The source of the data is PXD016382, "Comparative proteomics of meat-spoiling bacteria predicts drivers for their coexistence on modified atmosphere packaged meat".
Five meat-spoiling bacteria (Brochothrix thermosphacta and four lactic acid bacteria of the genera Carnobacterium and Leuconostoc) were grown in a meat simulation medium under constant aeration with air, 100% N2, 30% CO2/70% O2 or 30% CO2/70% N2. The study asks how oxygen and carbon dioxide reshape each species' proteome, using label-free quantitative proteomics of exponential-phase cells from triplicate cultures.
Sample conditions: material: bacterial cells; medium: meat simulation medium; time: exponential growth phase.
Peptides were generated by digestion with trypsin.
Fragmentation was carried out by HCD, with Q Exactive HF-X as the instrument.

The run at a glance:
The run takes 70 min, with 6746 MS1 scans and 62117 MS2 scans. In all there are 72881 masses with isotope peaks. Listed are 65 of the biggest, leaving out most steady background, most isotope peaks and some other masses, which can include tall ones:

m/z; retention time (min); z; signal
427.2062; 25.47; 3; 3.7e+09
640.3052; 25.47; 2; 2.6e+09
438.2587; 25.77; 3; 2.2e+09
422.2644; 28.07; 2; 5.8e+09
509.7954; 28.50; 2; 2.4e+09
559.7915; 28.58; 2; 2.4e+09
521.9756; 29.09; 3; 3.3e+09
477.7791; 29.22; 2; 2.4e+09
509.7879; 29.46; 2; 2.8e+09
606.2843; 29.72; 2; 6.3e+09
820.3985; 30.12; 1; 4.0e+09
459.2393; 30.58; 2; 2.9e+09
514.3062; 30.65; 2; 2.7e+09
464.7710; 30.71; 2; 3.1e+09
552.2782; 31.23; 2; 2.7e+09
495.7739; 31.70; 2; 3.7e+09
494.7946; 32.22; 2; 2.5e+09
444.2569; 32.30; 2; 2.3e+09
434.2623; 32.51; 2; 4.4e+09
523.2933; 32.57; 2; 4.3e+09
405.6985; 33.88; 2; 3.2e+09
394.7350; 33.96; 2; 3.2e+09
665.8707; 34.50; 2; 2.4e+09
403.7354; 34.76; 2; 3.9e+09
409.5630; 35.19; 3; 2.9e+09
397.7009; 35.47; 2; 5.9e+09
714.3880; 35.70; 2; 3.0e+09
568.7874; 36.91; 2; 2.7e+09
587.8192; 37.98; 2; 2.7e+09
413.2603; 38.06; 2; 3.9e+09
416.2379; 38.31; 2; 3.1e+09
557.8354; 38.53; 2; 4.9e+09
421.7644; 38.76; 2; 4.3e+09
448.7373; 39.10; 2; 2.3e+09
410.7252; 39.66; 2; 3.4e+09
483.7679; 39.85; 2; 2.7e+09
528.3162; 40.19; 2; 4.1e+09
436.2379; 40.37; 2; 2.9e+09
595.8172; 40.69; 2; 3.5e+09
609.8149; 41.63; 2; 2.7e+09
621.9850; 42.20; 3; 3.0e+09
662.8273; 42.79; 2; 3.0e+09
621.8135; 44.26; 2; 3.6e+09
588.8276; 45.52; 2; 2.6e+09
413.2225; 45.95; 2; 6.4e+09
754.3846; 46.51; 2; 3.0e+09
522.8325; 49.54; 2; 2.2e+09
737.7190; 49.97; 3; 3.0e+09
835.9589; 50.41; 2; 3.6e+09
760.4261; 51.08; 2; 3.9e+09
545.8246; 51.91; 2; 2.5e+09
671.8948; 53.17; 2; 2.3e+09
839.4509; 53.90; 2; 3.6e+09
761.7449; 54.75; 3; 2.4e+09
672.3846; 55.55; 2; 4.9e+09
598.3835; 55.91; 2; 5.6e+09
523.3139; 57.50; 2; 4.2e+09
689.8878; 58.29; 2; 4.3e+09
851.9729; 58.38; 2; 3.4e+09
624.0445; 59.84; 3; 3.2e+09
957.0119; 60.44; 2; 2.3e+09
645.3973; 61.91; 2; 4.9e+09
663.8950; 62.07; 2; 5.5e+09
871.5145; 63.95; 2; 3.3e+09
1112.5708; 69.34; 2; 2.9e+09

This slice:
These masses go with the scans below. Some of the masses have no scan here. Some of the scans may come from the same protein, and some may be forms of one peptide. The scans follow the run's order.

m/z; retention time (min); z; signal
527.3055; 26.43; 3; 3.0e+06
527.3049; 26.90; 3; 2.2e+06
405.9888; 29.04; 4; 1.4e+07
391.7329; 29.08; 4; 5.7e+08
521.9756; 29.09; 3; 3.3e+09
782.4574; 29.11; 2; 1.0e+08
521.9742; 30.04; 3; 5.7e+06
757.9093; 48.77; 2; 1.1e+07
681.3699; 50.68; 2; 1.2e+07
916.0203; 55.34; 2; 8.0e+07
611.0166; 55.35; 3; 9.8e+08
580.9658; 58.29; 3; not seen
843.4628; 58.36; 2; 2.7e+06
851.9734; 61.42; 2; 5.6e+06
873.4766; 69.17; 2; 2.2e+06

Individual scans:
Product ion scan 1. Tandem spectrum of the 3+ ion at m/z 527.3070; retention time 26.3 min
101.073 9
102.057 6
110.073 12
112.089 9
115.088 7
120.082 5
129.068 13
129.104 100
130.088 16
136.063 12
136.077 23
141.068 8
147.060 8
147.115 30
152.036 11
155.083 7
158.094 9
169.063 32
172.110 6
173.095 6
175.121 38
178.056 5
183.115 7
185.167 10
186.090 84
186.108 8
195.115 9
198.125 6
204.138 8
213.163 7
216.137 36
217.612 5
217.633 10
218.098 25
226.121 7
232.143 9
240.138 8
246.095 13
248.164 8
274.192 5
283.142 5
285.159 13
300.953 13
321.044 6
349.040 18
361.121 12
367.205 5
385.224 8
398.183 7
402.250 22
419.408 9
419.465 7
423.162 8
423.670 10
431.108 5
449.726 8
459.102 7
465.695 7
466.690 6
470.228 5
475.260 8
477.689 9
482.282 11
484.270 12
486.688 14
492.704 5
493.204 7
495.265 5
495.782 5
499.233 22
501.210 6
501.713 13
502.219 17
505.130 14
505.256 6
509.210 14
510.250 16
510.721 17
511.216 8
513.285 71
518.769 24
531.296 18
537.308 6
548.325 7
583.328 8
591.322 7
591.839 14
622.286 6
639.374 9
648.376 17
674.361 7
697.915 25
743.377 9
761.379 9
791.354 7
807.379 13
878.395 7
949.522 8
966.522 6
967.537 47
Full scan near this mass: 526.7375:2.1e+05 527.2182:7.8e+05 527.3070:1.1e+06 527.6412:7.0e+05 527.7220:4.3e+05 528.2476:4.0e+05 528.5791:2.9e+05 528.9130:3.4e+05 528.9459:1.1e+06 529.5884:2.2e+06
Ranking:
- GQVLSKP(ox)GTITPHTK (0.70)
From: Elongation factor Tu (tuf, A0A2R7ZTT3), if the peptide is right
Fragment matches:
mz,ion
101.073,Q immonium
110.073,H immonium
129.104,y_1-H2O+
130.088,y_1-NH3+
147.115,y_1+
158.094,a_2+
169.063,b_2-NH3+
186.090,b_2+
248.164,y_2+
285.159,b_3+
385.224,y_3+
475.260,y_9-H2O++
482.282,y_4+
484.270,y_9++
548.325,y_10++
583.328,y_5+
591.839,y_11++
639.374,y_12-H2O++
648.376,y_12++
697.915,y_13++
949.522,y_9-H2O+
967.537,y_9+

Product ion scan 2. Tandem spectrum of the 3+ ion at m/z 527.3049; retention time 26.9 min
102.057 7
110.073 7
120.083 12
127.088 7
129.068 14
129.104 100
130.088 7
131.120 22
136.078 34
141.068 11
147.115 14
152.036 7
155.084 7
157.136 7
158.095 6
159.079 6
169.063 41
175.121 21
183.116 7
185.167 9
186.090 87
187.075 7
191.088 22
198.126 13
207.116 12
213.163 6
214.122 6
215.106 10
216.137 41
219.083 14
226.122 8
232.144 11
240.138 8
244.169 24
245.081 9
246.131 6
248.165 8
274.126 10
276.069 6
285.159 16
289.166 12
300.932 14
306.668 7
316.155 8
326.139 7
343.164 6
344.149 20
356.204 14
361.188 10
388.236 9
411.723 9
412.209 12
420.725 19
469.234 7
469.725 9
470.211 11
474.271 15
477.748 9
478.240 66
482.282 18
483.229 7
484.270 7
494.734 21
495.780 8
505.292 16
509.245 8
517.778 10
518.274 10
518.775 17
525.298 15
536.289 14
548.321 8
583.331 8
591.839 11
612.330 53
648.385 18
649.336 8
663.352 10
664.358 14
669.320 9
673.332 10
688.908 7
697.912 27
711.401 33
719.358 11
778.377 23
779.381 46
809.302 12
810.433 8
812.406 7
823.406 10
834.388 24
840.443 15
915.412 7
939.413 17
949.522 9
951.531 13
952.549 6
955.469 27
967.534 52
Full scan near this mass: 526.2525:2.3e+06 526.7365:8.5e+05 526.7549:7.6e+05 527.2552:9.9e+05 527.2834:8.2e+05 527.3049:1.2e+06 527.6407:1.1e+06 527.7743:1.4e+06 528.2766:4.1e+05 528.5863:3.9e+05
Ranking:
- GQVLSKP(ox)GTITPHTK (0.70)
From: Elongation factor Tu (tuf, A0A2R7ZTT3), if the peptide is right
Fragment matches:
mz,ion
110.073,H immonium
129.104,y_1-H2O+
130.088,y_1-NH3+
147.115,y_1+
158.095,a_2+
169.063,b_2-NH3+
186.090,b_2+
248.165,y_2+
285.159,b_3+
482.282,y_4+
484.270,y_9++
548.321,y_10++
583.331,y_5+
591.839,y_11++
648.385,y_12++
688.908,y_13-H2O++
697.912,y_13++
949.522,y_9-H2O+
967.534,y_9+

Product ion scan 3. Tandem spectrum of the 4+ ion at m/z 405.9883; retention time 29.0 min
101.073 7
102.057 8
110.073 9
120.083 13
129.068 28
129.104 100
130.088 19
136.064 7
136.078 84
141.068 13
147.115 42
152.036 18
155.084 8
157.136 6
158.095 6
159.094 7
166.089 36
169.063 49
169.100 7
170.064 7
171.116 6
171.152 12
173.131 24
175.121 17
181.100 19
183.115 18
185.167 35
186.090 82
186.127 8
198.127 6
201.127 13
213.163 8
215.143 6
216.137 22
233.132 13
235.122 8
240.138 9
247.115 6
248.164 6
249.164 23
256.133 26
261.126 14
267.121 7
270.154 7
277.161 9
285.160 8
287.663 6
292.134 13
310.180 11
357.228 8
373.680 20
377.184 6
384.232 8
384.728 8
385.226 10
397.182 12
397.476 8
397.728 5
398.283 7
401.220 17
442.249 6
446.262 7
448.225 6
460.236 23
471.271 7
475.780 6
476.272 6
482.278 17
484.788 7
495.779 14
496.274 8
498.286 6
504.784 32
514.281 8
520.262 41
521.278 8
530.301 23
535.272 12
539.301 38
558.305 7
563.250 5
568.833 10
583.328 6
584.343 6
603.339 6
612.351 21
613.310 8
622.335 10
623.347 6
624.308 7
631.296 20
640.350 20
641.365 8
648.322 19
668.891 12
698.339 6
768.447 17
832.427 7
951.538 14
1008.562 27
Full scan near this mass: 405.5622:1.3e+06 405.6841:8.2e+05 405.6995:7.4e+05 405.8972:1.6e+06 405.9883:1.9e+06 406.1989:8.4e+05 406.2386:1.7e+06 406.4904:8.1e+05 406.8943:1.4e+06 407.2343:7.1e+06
Ranking:
- GQVLSKPGTITPH(cam)TK (0.70)
From: Elongation factor Tu (tuf, A0A2R7ZTT3), if the peptide is right
Fragment matches:
mz,ion
101.073,Q immonium
110.073,H immonium
129.104,y_1-H2O+
130.088,y_1-NH3+
147.115,y_1+
158.095,a_2+
169.063,b_2-NH3+
186.090,b_2+
248.164,y_2+
256.133,internal PGT
270.154,y_4++
285.160,b_3+
384.232,b_8++
442.249,y_3+
446.262,y_12+++
495.779,y_9-H2O++
496.274,y_9-NH3++
504.784,y_9++
539.301,y_4+
568.833,y_10++
603.339,y_11-H2O++
612.351,y_11++
622.335,y_5-H2O+
640.350,y_5+
668.891,y_12++
1008.562,y_9+

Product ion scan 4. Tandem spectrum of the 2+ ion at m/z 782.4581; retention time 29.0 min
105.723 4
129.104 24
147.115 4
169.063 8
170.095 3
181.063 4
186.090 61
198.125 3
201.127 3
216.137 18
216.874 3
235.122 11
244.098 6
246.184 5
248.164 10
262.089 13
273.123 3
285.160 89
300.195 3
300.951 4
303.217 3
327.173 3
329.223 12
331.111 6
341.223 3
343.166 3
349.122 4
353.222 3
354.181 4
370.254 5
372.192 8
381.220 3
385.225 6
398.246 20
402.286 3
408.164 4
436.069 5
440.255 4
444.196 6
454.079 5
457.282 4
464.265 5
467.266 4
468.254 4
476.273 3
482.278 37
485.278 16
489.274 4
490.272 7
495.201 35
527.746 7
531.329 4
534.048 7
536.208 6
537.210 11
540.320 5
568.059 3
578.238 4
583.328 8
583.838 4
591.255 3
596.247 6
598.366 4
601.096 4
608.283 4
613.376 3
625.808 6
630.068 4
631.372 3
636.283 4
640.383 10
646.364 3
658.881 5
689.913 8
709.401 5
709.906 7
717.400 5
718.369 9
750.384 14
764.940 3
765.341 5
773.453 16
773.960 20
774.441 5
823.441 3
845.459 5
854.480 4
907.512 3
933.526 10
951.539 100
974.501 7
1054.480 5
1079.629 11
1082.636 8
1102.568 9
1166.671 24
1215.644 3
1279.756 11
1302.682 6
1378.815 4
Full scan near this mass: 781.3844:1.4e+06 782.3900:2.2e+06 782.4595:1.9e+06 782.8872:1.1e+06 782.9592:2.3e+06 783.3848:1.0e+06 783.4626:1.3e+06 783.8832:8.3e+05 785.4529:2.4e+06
Ranking:
- GQVLSKPGTITPHTK (0.99)
From: Elongation factor Tu (tuf, A0A2R7ZTT3)
Fragment matches:
mz,ion
129.104,y_1-H2O+
147.115,y_1+
169.063,b_2-NH3+
186.090,b_2+
198.125,internal SK-H2O
201.127,internal LS
216.137,internal SK
235.122,internal PH
248.164,y_2+
285.160,b_3+
300.195,internal VLS
329.223,internal LSK
341.223,internal QVL
381.220,b_4-NH3+
385.225,y_3+
398.246,b_4+
457.282,a_5+
464.265,y_4-H2O+
467.266,b_5-H2O+
468.254,b_5-NH3+
476.273,y_9++
482.278,y_4+
485.278,b_5+
540.320,y_10++
583.328,y_5+
583.838,y_11++
613.376,b_6+
631.372,y_12-H2O++
640.383,y_12++
658.881,b_13++
689.913,y_13++
709.401,b_14++
709.906,b_14++ iso1
773.453,precursor-H2O++
773.960,precursor-H2O++ iso1
854.480,y_8+
933.526,y_9-H2O+
951.539,y_9+
1079.629,y_10+
1082.636,b_11+
1166.671,y_11+
1279.756,y_12+
1378.815,y_13+
Likely also present: NM(ox)SIQEQADEVRK, charge 2, m/z 782.39; its peaks: b_2+ 262.089, y_2+ 303.217, b_3+ 349.122, y_3+ 402.286, y_4+ 531.329, y_5+ 646.364, y_6+ 717.400, y_7+ 845.459, y_8+ 974.501, y_9+ 1102.568, y_10+ 1215.644, y_11+ 1302.682

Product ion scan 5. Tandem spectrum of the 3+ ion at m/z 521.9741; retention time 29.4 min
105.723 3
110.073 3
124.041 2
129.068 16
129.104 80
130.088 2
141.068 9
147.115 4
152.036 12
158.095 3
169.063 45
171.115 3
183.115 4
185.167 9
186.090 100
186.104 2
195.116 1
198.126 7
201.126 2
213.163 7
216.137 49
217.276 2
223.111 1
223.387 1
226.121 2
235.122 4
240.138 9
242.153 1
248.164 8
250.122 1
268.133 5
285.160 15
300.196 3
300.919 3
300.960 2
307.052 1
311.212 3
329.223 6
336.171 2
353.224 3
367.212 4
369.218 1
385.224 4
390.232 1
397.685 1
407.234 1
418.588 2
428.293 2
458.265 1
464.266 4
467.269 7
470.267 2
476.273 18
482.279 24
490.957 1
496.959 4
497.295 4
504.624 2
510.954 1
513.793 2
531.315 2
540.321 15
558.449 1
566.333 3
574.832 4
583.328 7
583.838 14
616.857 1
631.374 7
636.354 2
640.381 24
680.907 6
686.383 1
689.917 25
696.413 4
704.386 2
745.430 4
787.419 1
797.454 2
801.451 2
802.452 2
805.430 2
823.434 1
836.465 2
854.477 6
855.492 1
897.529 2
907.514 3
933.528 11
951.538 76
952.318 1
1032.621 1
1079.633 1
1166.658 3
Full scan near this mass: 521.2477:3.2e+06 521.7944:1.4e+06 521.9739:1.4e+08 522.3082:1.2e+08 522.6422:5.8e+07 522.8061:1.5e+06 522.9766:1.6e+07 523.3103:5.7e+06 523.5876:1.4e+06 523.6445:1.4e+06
The same neutral mass as scan 4, in a different charge state and at about the same time. Recurring here: scan 4's y_9+, y_9++, y_10+, y_10++, y_11+, y_11++, y_12++ and y_13++.
Ranking:
- GQVLSKPGTITPHTK (0.99)
From: Elongation factor Tu (tuf, A0A2R7ZTT3)
Fragment matches:
mz,ion
110.073,H immonium
129.104,y_1-H2O+
130.088,y_1-NH3+
147.115,y_1+
158.095,a_2+
169.063,b_2-NH3+
183.115,internal LS-H2O
185.167,internal VL-CO
186.090,b_2+
198.126,internal SK-H2O
201.126,internal LS
213.163,internal VL
216.137,internal SK
235.122,internal PH
248.164,y_2+
268.133,b_3-NH3+
285.160,b_3+
300.196,internal VLS
311.212,internal LSK-H2O
329.223,internal LSK
336.171,internal TPH
367.212,y_3-H2O+
369.218,internal PGTI
385.224,y_3+
390.232,y_7-H2O++
428.293,internal VLSK
464.266,y_4-H2O+
467.269,b_5-H2O+
470.267,internal PGTIT
476.273,y_9++
482.279,y_4+
531.315,y_10-H2O++
540.321,y_10++
574.832,y_11-H2O++
583.328,y_5+
583.838,y_11++
631.374,y_12-H2O++
640.381,y_12++
680.907,y_13-H2O++
689.917,y_13++
696.413,y_6+
745.430,y_14-NH3++
854.477,y_8+
933.528,y_9-H2O+
951.538,y_9+
1079.633,y_10+
1166.658,y_11+

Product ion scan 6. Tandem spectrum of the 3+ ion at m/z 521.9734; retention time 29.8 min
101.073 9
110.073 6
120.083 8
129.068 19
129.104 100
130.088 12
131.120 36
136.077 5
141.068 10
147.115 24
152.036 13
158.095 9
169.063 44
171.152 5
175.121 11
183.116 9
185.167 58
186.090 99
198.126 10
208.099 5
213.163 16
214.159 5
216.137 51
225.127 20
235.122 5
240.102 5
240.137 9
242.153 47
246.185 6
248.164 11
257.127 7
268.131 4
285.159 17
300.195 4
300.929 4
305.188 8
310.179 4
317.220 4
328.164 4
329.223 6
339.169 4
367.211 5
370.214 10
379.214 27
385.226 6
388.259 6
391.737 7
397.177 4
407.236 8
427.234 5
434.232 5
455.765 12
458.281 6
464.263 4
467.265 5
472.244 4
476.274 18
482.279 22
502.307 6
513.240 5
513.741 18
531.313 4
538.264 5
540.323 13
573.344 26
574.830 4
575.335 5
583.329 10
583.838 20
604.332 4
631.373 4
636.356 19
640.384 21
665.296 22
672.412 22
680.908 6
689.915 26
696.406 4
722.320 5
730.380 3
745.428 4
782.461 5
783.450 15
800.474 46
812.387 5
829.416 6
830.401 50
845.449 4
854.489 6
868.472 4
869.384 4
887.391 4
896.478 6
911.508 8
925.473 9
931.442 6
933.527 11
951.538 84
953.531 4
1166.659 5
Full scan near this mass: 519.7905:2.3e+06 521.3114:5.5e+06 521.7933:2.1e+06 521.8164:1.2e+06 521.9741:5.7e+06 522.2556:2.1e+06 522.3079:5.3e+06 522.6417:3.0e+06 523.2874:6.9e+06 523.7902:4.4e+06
Same precursor as scan 5 and at about the same time. Shared peaks include scan 5's y_8+, y_9+, y_9++, y_10++, y_11+, y_11++, y_12++ and y_13++.
Ranking:
- GQVLSKPGTITPHTK (0.99)
From: Elongation factor Tu (tuf, A0A2R7ZTT3)
Fragment matches:
mz,ion
101.073,Q immonium
110.073,H immonium
129.104,y_1-H2O+
130.088,y_1-NH3+
147.115,y_1+
158.095,a_2+
169.063,b_2-NH3+
186.090,b_2+
248.164,y_2+
268.131,b_3-NH3+
285.159,b_3+
300.195,internal VLS
329.223,internal LSK
367.211,y_3-H2O+
385.226,y_3+
464.263,y_4-H2O+
467.265,b_5-H2O+
476.274,y_9++
482.279,y_4+
531.313,y_10-H2O++
540.323,y_10++
574.830,y_11-H2O++
575.335,y_11-H2O++ iso1
583.329,y_5+
583.838,y_11++
631.373,y_12-H2O++
640.384,y_12++
680.908,y_13-H2O++
689.915,y_13++
696.406,y_6+
745.428,y_14-NH3++
782.461,precursor++
854.489,y_8+
933.527,y_9-H2O+
951.538,y_9+
1166.659,y_11+
Likely also present: LQQVANAAVK, charge 2, m/z 521.31; its peaks: b_2+ 242.153, y_2+ 246.185, y_3+ 317.220, b_3+ 370.214, y_4+ 388.259, y_5+ 502.307, y_6+ 573.344, y_7+ 672.412, y_8+ 800.474

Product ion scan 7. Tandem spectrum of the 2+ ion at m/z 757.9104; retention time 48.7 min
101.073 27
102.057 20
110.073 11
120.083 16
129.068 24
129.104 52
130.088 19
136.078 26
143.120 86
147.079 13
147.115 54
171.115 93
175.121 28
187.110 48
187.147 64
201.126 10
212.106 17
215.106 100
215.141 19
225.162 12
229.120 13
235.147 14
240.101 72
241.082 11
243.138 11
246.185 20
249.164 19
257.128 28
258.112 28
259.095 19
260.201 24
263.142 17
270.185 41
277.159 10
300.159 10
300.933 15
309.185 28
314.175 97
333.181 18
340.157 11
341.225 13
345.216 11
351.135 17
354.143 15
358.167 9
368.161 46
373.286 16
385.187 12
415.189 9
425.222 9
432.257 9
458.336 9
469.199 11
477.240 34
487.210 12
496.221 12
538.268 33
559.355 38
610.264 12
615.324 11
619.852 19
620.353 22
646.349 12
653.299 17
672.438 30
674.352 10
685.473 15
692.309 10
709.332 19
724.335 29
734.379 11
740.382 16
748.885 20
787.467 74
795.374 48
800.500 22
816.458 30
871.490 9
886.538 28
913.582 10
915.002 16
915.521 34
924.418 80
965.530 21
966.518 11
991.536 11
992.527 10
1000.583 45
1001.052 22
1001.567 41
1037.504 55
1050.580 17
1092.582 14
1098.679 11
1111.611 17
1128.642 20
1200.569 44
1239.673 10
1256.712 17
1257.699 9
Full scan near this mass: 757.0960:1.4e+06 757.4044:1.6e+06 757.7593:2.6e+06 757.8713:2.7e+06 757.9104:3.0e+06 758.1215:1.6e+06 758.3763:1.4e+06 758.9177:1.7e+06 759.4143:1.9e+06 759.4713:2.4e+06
Ranking:
- EQQQNVDLGEIIK at M+1 (0.90)
From: YhgE/Pip domain-containing protein (MX635_01575, A0AAW8RBW9)
Fragment matches:
mz,ion
101.073,Q immonium
102.057,a_1+
129.104,y_1-H2O+
130.088,y_1-NH3+
147.115,y_1+
240.101,b_2-H2O+
258.112,b_2+
260.201,y_2+
300.159,internal LGE
368.161,b_3-H2O+
373.286,y_3+
385.187,internal QQQ
415.189,internal DLGE
496.221,b_4-H2O+
559.355,y_5+
610.264,b_5-H2O+
619.852,y_11-H2O++
620.353,y_11-H2O++ iso1
672.438,y_6+
709.332,b_6-H2O+
787.467,y_7+
886.538,y_8+
1000.583,y_9+
1111.611,y_10-NH3+
1128.642,y_10+
1239.673,y_11-NH3+
1256.712,y_11+

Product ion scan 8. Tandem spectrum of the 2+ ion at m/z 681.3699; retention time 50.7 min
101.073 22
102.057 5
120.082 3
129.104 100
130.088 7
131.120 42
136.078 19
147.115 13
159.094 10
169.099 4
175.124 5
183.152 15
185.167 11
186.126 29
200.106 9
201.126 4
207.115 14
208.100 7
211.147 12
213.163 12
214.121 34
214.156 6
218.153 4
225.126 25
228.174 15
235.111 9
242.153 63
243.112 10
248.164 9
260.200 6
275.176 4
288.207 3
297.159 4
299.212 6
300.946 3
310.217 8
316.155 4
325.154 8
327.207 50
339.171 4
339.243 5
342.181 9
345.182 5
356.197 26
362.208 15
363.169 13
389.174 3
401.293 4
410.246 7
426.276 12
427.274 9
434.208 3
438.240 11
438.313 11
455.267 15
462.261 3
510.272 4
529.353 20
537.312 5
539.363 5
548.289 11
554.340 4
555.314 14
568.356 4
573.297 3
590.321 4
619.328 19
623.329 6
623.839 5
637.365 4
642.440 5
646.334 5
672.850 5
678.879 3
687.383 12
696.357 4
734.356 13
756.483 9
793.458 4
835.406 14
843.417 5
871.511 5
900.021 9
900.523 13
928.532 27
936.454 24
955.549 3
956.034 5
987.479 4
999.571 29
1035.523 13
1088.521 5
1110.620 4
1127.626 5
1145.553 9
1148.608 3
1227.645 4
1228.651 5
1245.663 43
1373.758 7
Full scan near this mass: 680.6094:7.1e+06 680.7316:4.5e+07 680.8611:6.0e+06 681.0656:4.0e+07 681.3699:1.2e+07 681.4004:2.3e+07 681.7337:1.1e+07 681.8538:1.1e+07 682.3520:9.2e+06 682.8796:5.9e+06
Ranking:
- YAQAGDNIGALLR (0.99)
From: Elongation factor Tu (tuf, A0A2R7ZTT3)
Fragment matches:
mz,ion
101.073,Q immonium
136.078,Y immonium
175.124,y_1+
207.115,a_2+
235.111,b_2+
288.207,y_2+
363.169,b_3+
401.293,y_3+
434.208,b_4+
529.353,y_5+
555.314,y_11-H2O++
642.440,y_6+
756.483,y_7+
871.511,y_8+
928.532,y_9+
999.571,y_10+
1127.626,y_11+

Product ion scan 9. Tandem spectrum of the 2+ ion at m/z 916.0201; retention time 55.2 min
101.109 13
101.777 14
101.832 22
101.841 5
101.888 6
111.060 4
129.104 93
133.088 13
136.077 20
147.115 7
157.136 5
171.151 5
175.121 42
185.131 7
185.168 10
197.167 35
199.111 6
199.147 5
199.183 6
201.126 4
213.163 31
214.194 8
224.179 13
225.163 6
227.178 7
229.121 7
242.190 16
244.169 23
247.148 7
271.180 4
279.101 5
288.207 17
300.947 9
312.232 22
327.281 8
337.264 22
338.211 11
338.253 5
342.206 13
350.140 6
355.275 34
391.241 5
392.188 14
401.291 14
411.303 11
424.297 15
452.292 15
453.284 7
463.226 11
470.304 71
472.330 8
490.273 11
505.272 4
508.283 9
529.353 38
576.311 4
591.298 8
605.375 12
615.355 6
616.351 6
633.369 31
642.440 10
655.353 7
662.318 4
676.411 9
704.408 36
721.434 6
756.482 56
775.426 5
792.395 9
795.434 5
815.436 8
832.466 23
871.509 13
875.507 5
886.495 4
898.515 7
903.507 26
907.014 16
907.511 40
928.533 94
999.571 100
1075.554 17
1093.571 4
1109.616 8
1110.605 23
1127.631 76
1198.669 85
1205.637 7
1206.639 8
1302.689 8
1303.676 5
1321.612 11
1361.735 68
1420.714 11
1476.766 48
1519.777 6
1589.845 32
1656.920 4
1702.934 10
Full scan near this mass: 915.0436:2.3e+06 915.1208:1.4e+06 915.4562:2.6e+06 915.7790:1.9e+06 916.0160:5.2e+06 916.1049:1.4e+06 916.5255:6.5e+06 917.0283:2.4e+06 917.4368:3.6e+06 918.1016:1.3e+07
Compared with scan 8, the neutral mass is about 469.30 Da heavier. Recurring here: scan 8's y_3+, y_5+, y_6+, y_7+, y_8+, y_9+, y_10+ and y_11+. Moved by the same mass: that scan's b_2+ to 704.408 (b_6+ here), b_3+ to 832.466 (b_7+ here), b_4+ to 903.507 (b_8+ here).
Ranking:
- KLLDYAQAGDNIGALLR (0.99)
From: Elongation factor Tu (tuf, A0A2R7ZTT3)
Fragment matches:
mz,ion
101.109,a_1+
136.077,Y immonium
157.136,internal AL-CO
175.121,y_1+
185.131,internal AL
199.183,internal LL-CO
201.126,internal LD-CO
214.194,a_2+
224.179,b_2-H2O+
225.163,b_2-NH3+
227.178,internal LL
229.121,internal LD
242.190,b_2+
271.180,y_2-NH3+
279.101,internal DY
288.207,y_2+
327.281,a_3+
337.264,b_3-H2O+
342.206,internal LLD
350.140,internal DYA
355.275,b_3+
392.188,internal LDY
401.291,y_3+
452.292,b_4-H2O+
463.226,internal LDYA
470.304,b_4+
472.330,y_4+
505.272,internal LLDY
529.353,y_5+
605.375,a_5+
615.355,b_5-H2O+
633.369,b_5+
642.440,y_6+
676.411,a_6+
704.408,b_6+
756.482,y_7+
795.434,y_15++
815.436,b_7-NH3+
832.466,b_7+
871.509,y_8+
875.507,a_8+
903.507,b_8+
907.014,precursor-H2O++
907.511,precursor-NH3++
928.533,y_9+
999.571,y_10+
1075.554,b_10+
1109.616,y_11-H2O+
1110.605,y_11-NH3+
1127.631,y_11+
1198.669,y_12+
1302.689,b_12+
1361.735,y_13+
1476.766,y_14+
1589.845,y_15+
1656.920,b_16+
1702.934,y_16+

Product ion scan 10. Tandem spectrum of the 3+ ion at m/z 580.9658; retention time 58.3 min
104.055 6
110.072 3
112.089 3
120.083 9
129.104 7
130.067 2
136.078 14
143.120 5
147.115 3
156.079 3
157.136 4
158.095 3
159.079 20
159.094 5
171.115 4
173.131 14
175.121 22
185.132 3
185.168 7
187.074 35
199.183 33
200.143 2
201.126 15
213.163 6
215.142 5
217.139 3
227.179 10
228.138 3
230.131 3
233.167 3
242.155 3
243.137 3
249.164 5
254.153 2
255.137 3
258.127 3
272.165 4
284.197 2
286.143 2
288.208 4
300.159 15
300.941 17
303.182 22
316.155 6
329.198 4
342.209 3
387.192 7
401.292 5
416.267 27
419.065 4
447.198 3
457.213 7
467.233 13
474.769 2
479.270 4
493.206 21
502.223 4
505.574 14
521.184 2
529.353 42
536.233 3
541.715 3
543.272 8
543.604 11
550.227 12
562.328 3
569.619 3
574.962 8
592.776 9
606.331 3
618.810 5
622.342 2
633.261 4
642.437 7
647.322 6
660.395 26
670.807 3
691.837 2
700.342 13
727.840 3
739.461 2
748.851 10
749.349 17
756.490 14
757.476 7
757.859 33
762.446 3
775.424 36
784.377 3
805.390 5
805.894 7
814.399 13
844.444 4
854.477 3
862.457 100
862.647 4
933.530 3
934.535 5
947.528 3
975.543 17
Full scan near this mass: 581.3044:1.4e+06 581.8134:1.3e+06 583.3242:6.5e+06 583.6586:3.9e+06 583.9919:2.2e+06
Relative to scan 9, the neutral mass is about 90.15 Da lighter. Recurring here: scan 9's y_1+, y_2+, y_3+, y_5+, y_6+ and y_7+.
Ranking:
- LLDYAQAGDNIGALLR + a calcium ion in place of two protons (+37.947 Da) (site open) (0.90)
From: Elongation factor Tu (tuf, A0A2R7ZTT3)
Fragment matches:
mz,ion
112.089,R-NH3 immonium
136.078,Y immonium
158.095,y_1-NH3+
175.121,y_1+
199.183,a_2+
227.179,b_2+
242.155,internal IGA
288.208,y_2+
342.209,b_3+
401.292,y_3+
467.233,y_13+++
505.574,y_14+++
529.353,y_5+
543.272,y_15+++
543.604,y_15+++ iso1
574.962,precursor-H2O+++
618.810,y_12++
642.437,y_6+
691.837,y_13-NH3++
700.342,y_13++
739.461,y_7-NH3+
748.851,y_14-H2O++
749.349,y_14-NH3++
756.490,y_7+
757.859,y_14++
805.390,y_15-H2O++
805.894,y_15-NH3++
814.399,y_15++

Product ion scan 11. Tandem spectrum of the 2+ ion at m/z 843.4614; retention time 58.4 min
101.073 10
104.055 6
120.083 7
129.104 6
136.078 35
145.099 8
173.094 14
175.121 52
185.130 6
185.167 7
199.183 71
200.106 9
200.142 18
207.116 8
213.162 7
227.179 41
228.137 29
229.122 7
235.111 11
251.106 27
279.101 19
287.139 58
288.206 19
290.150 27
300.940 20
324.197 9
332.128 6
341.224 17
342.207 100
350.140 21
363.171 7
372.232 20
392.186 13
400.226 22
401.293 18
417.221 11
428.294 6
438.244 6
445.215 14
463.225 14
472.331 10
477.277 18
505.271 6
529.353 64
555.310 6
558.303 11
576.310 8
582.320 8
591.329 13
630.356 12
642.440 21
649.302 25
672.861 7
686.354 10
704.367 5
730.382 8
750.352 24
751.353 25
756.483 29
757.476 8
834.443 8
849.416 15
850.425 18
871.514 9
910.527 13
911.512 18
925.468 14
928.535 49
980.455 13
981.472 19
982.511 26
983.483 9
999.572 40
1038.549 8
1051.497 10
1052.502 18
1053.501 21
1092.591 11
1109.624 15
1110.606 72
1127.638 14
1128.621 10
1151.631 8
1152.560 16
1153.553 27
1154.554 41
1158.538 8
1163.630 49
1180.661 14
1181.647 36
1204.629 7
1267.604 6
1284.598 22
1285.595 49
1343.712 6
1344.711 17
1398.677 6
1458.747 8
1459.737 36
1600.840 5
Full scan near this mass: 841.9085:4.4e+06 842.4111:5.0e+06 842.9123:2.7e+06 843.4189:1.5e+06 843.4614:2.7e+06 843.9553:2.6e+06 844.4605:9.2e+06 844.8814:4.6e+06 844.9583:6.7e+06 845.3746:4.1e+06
Relative to scan 10, the neutral mass is about 54.97 Da lighter. Recurring here: that scan's b_2+, b_3+, y_1+, y_2+, y_3+, y_5+, y_6+ and y_7+. Shifted by that mass, divided by the ion's charge: scan 10's y_12++ to 591.329, y_13++ to 672.861.
Ranking:
- LLDYAQ(-nh3)AGDNIGALLR (0.75)
From: Elongation factor Tu (tuf, A0A2R7ZTT3), if the peptide is right
Fragment matches:
mz,ion
136.078,Y immonium
175.121,y_1+
185.130,internal AL
199.183,a_2+
200.142,internal NI-CO
207.116,internal YA-CO
227.179,b_2+
228.137,internal NI
229.122,internal LD
235.111,internal YA
251.106,internal DY-CO
279.101,internal DY
288.206,y_2+
324.197,b_3-H2O+
342.207,b_3+
350.140,internal DYA
392.186,internal LDY
401.293,y_3+
463.225,internal LDYA
472.331,y_4+
477.277,a_4+
505.271,b_4+
529.353,y_5+
558.303,b_5-H2O+
576.310,b_5+
582.320,y_12-H2O++
591.329,y_12++
642.440,y_6+
672.861,y_13++
756.483,y_7+
871.514,y_8+
910.527,y_9-H2O+
911.512,y_9-NH3+
928.535,y_9+
999.572,y_10+
1092.591,y_11-H2O+
1110.606,y_11+
1163.630,y_12-H2O+
1181.647,y_12+
1267.604,b_13-H2O+
1344.711,y_13+
1459.737,y_14+

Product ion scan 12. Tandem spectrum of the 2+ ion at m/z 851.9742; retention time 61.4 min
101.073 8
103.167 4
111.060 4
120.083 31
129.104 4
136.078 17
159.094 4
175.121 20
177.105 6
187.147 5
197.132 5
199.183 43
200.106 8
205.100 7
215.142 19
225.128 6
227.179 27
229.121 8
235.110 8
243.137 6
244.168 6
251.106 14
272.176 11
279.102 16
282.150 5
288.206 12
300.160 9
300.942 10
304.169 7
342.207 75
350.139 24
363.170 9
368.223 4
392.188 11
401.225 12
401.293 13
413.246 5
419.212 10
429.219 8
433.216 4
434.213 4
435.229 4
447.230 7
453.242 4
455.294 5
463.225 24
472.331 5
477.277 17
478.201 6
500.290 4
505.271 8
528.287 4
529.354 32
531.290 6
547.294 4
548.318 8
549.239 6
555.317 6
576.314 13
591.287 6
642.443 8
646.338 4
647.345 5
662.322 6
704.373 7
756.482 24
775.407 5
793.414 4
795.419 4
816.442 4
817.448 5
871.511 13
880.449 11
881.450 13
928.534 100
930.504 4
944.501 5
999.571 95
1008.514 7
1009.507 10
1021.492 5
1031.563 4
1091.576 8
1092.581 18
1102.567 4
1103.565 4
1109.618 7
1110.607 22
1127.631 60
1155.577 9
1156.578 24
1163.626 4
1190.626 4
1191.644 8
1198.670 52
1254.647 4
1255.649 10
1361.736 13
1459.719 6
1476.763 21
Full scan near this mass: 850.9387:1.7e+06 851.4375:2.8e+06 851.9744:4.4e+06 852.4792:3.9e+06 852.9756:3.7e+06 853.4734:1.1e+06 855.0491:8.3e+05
Compared with scan 10, this peptide measures about 37.94 Da lighter. Shared peaks include that scan's b_2+, b_3+, y_1+, y_2+, y_3+, y_5+, y_6+ and y_7+.
Ranking:
- LLDYAQAGDNIGALLR (0.99)
From: Elongation factor Tu (tuf, A0A2R7ZTT3)
Fragment matches:
mz,ion
101.073,Q immonium
136.078,Y immonium
175.121,y_1+
199.183,a_2+
200.106,internal AQ
227.179,b_2+
229.121,internal LD
235.110,internal YA
251.106,internal DY-CO
279.102,internal DY
288.206,y_2+
342.207,b_3+
350.139,internal DYA
363.170,internal YAQ
392.188,internal LDY
401.293,y_3+
463.225,internal LDYA
472.331,y_4+
477.277,a_4+
478.201,internal DYAQ
500.290,y_10++
505.271,b_4+
529.354,y_5+
548.318,a_5+
555.317,y_11-H2O++
576.314,b_5+
642.443,y_6+
704.373,b_6+
756.482,y_7+
775.407,b_7+
871.511,y_8+
928.534,y_9+
999.571,y_10+
1109.618,y_11-H2O+
1110.607,y_11-NH3+
1127.631,y_11+
1156.578,b_11-H2O+
1198.670,y_12+
1361.736,y_13+
1476.763,y_14+
Likely also present: EIGFVFQSFNLM(ox)PR, charge 2, m/z 850.93; its peaks: b_2+ 243.137, y_2+ 272.176, b_3+ 300.160, y_3+ 419.212, b_4+ 447.230, y_5+ 646.338, y_6+ 793.414, y_7+ 880.449, y_9+ 1155.577, y_10+ 1254.647

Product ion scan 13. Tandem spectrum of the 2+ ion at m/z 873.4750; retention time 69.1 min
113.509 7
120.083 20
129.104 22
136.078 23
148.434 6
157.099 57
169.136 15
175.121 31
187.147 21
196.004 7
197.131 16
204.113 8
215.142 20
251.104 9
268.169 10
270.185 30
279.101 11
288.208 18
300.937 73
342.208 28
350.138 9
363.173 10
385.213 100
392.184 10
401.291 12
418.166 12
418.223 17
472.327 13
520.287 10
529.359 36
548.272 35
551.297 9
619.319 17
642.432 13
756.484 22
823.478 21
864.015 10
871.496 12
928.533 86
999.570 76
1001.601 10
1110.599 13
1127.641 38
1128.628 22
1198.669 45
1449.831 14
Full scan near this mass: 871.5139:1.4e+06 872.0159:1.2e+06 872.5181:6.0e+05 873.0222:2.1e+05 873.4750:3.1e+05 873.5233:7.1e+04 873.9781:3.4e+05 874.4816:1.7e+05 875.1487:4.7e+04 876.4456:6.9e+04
Against scan 12, the neutral mass is about 43.00 Da heavier. Shared peaks include that scan's y_4+, y_5+, y_6+, y_7+, y_9+, y_10+, y_11+ and y_12+. Shifted by that mass: that scan's b_2+ to 270.185, b_3+ to 385.213, b_4+ to 548.272, b_5+ to 619.319.
Ranking:
- (carb)-LLDYAQAGDNIGALLR (0.90)
From: Elongation factor Tu (tuf, A0A2R7ZTT3)
Fragment matches:
mz,ion
129.104,a_1+
136.078,Y immonium
157.099,b_1+
175.121,y_1+
251.104,internal DY-CO
270.185,b_2+
279.101,internal DY
288.208,y_2+
350.138,internal DYA
363.173,internal YAQ
385.213,b_3+
392.184,internal LDY
401.291,y_3+
472.327,y_4+
520.287,a_4+
529.359,y_5+
548.272,b_4+
619.319,b_5+
642.432,y_6+
756.484,y_7+
928.533,y_9+
999.570,y_10+
1110.599,y_11-NH3+
1127.641,y_11+
1198.669,y_12+

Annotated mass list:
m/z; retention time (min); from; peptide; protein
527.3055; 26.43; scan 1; GQVLSKP(ox)GTITPHTK (uncertain); tuf, if the peptide is right
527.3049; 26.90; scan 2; GQVLSKP(ox)GTITPHTK (uncertain); tuf, if the peptide is right
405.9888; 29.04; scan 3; GQVLSKPGTITPH(cam)TK (uncertain); tuf, if the peptide is right
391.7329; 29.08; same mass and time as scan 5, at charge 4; GQVLSKPGTITPHTK; tuf
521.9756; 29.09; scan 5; GQVLSKPGTITPHTK; tuf
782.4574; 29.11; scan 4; GQVLSKPGTITPHTK; tuf
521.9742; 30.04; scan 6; GQVLSKPGTITPHTK; tuf
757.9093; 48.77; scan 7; EQQQNVDLGEIIK at M+1; YhgE/Pip domain-containing protein (A0AAW8RBW9)
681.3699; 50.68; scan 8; YAQAGDNIGALLR; tuf
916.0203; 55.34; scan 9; KLLDYAQAGDNIGALLR; tuf
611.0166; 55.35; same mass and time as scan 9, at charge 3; KLLDYAQAGDNIGALLR; tuf
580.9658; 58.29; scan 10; LLDYAQAGDNIGALLR with a calcium ion in place of two protons (+37.947 Da); the site is not settled; tuf
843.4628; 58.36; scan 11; LLDYAQ(-nh3)AGDNIGALLR (uncertain); tuf, if the peptide is right
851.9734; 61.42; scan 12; LLDYAQAGDNIGALLR; tuf
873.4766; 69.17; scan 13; (carb)-LLDYAQAGDNIGALLR; tuf

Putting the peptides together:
- Scans 4, 5, 6, 8, 9, 10, 12 and 13: 4 peptides of Elongation factor Tu (tuf, A0A2R7ZTT3). These scans cover residues 265-281 and 291-305 of its 395 residues. Scans 1, 2, 3 and 11 may belong here too.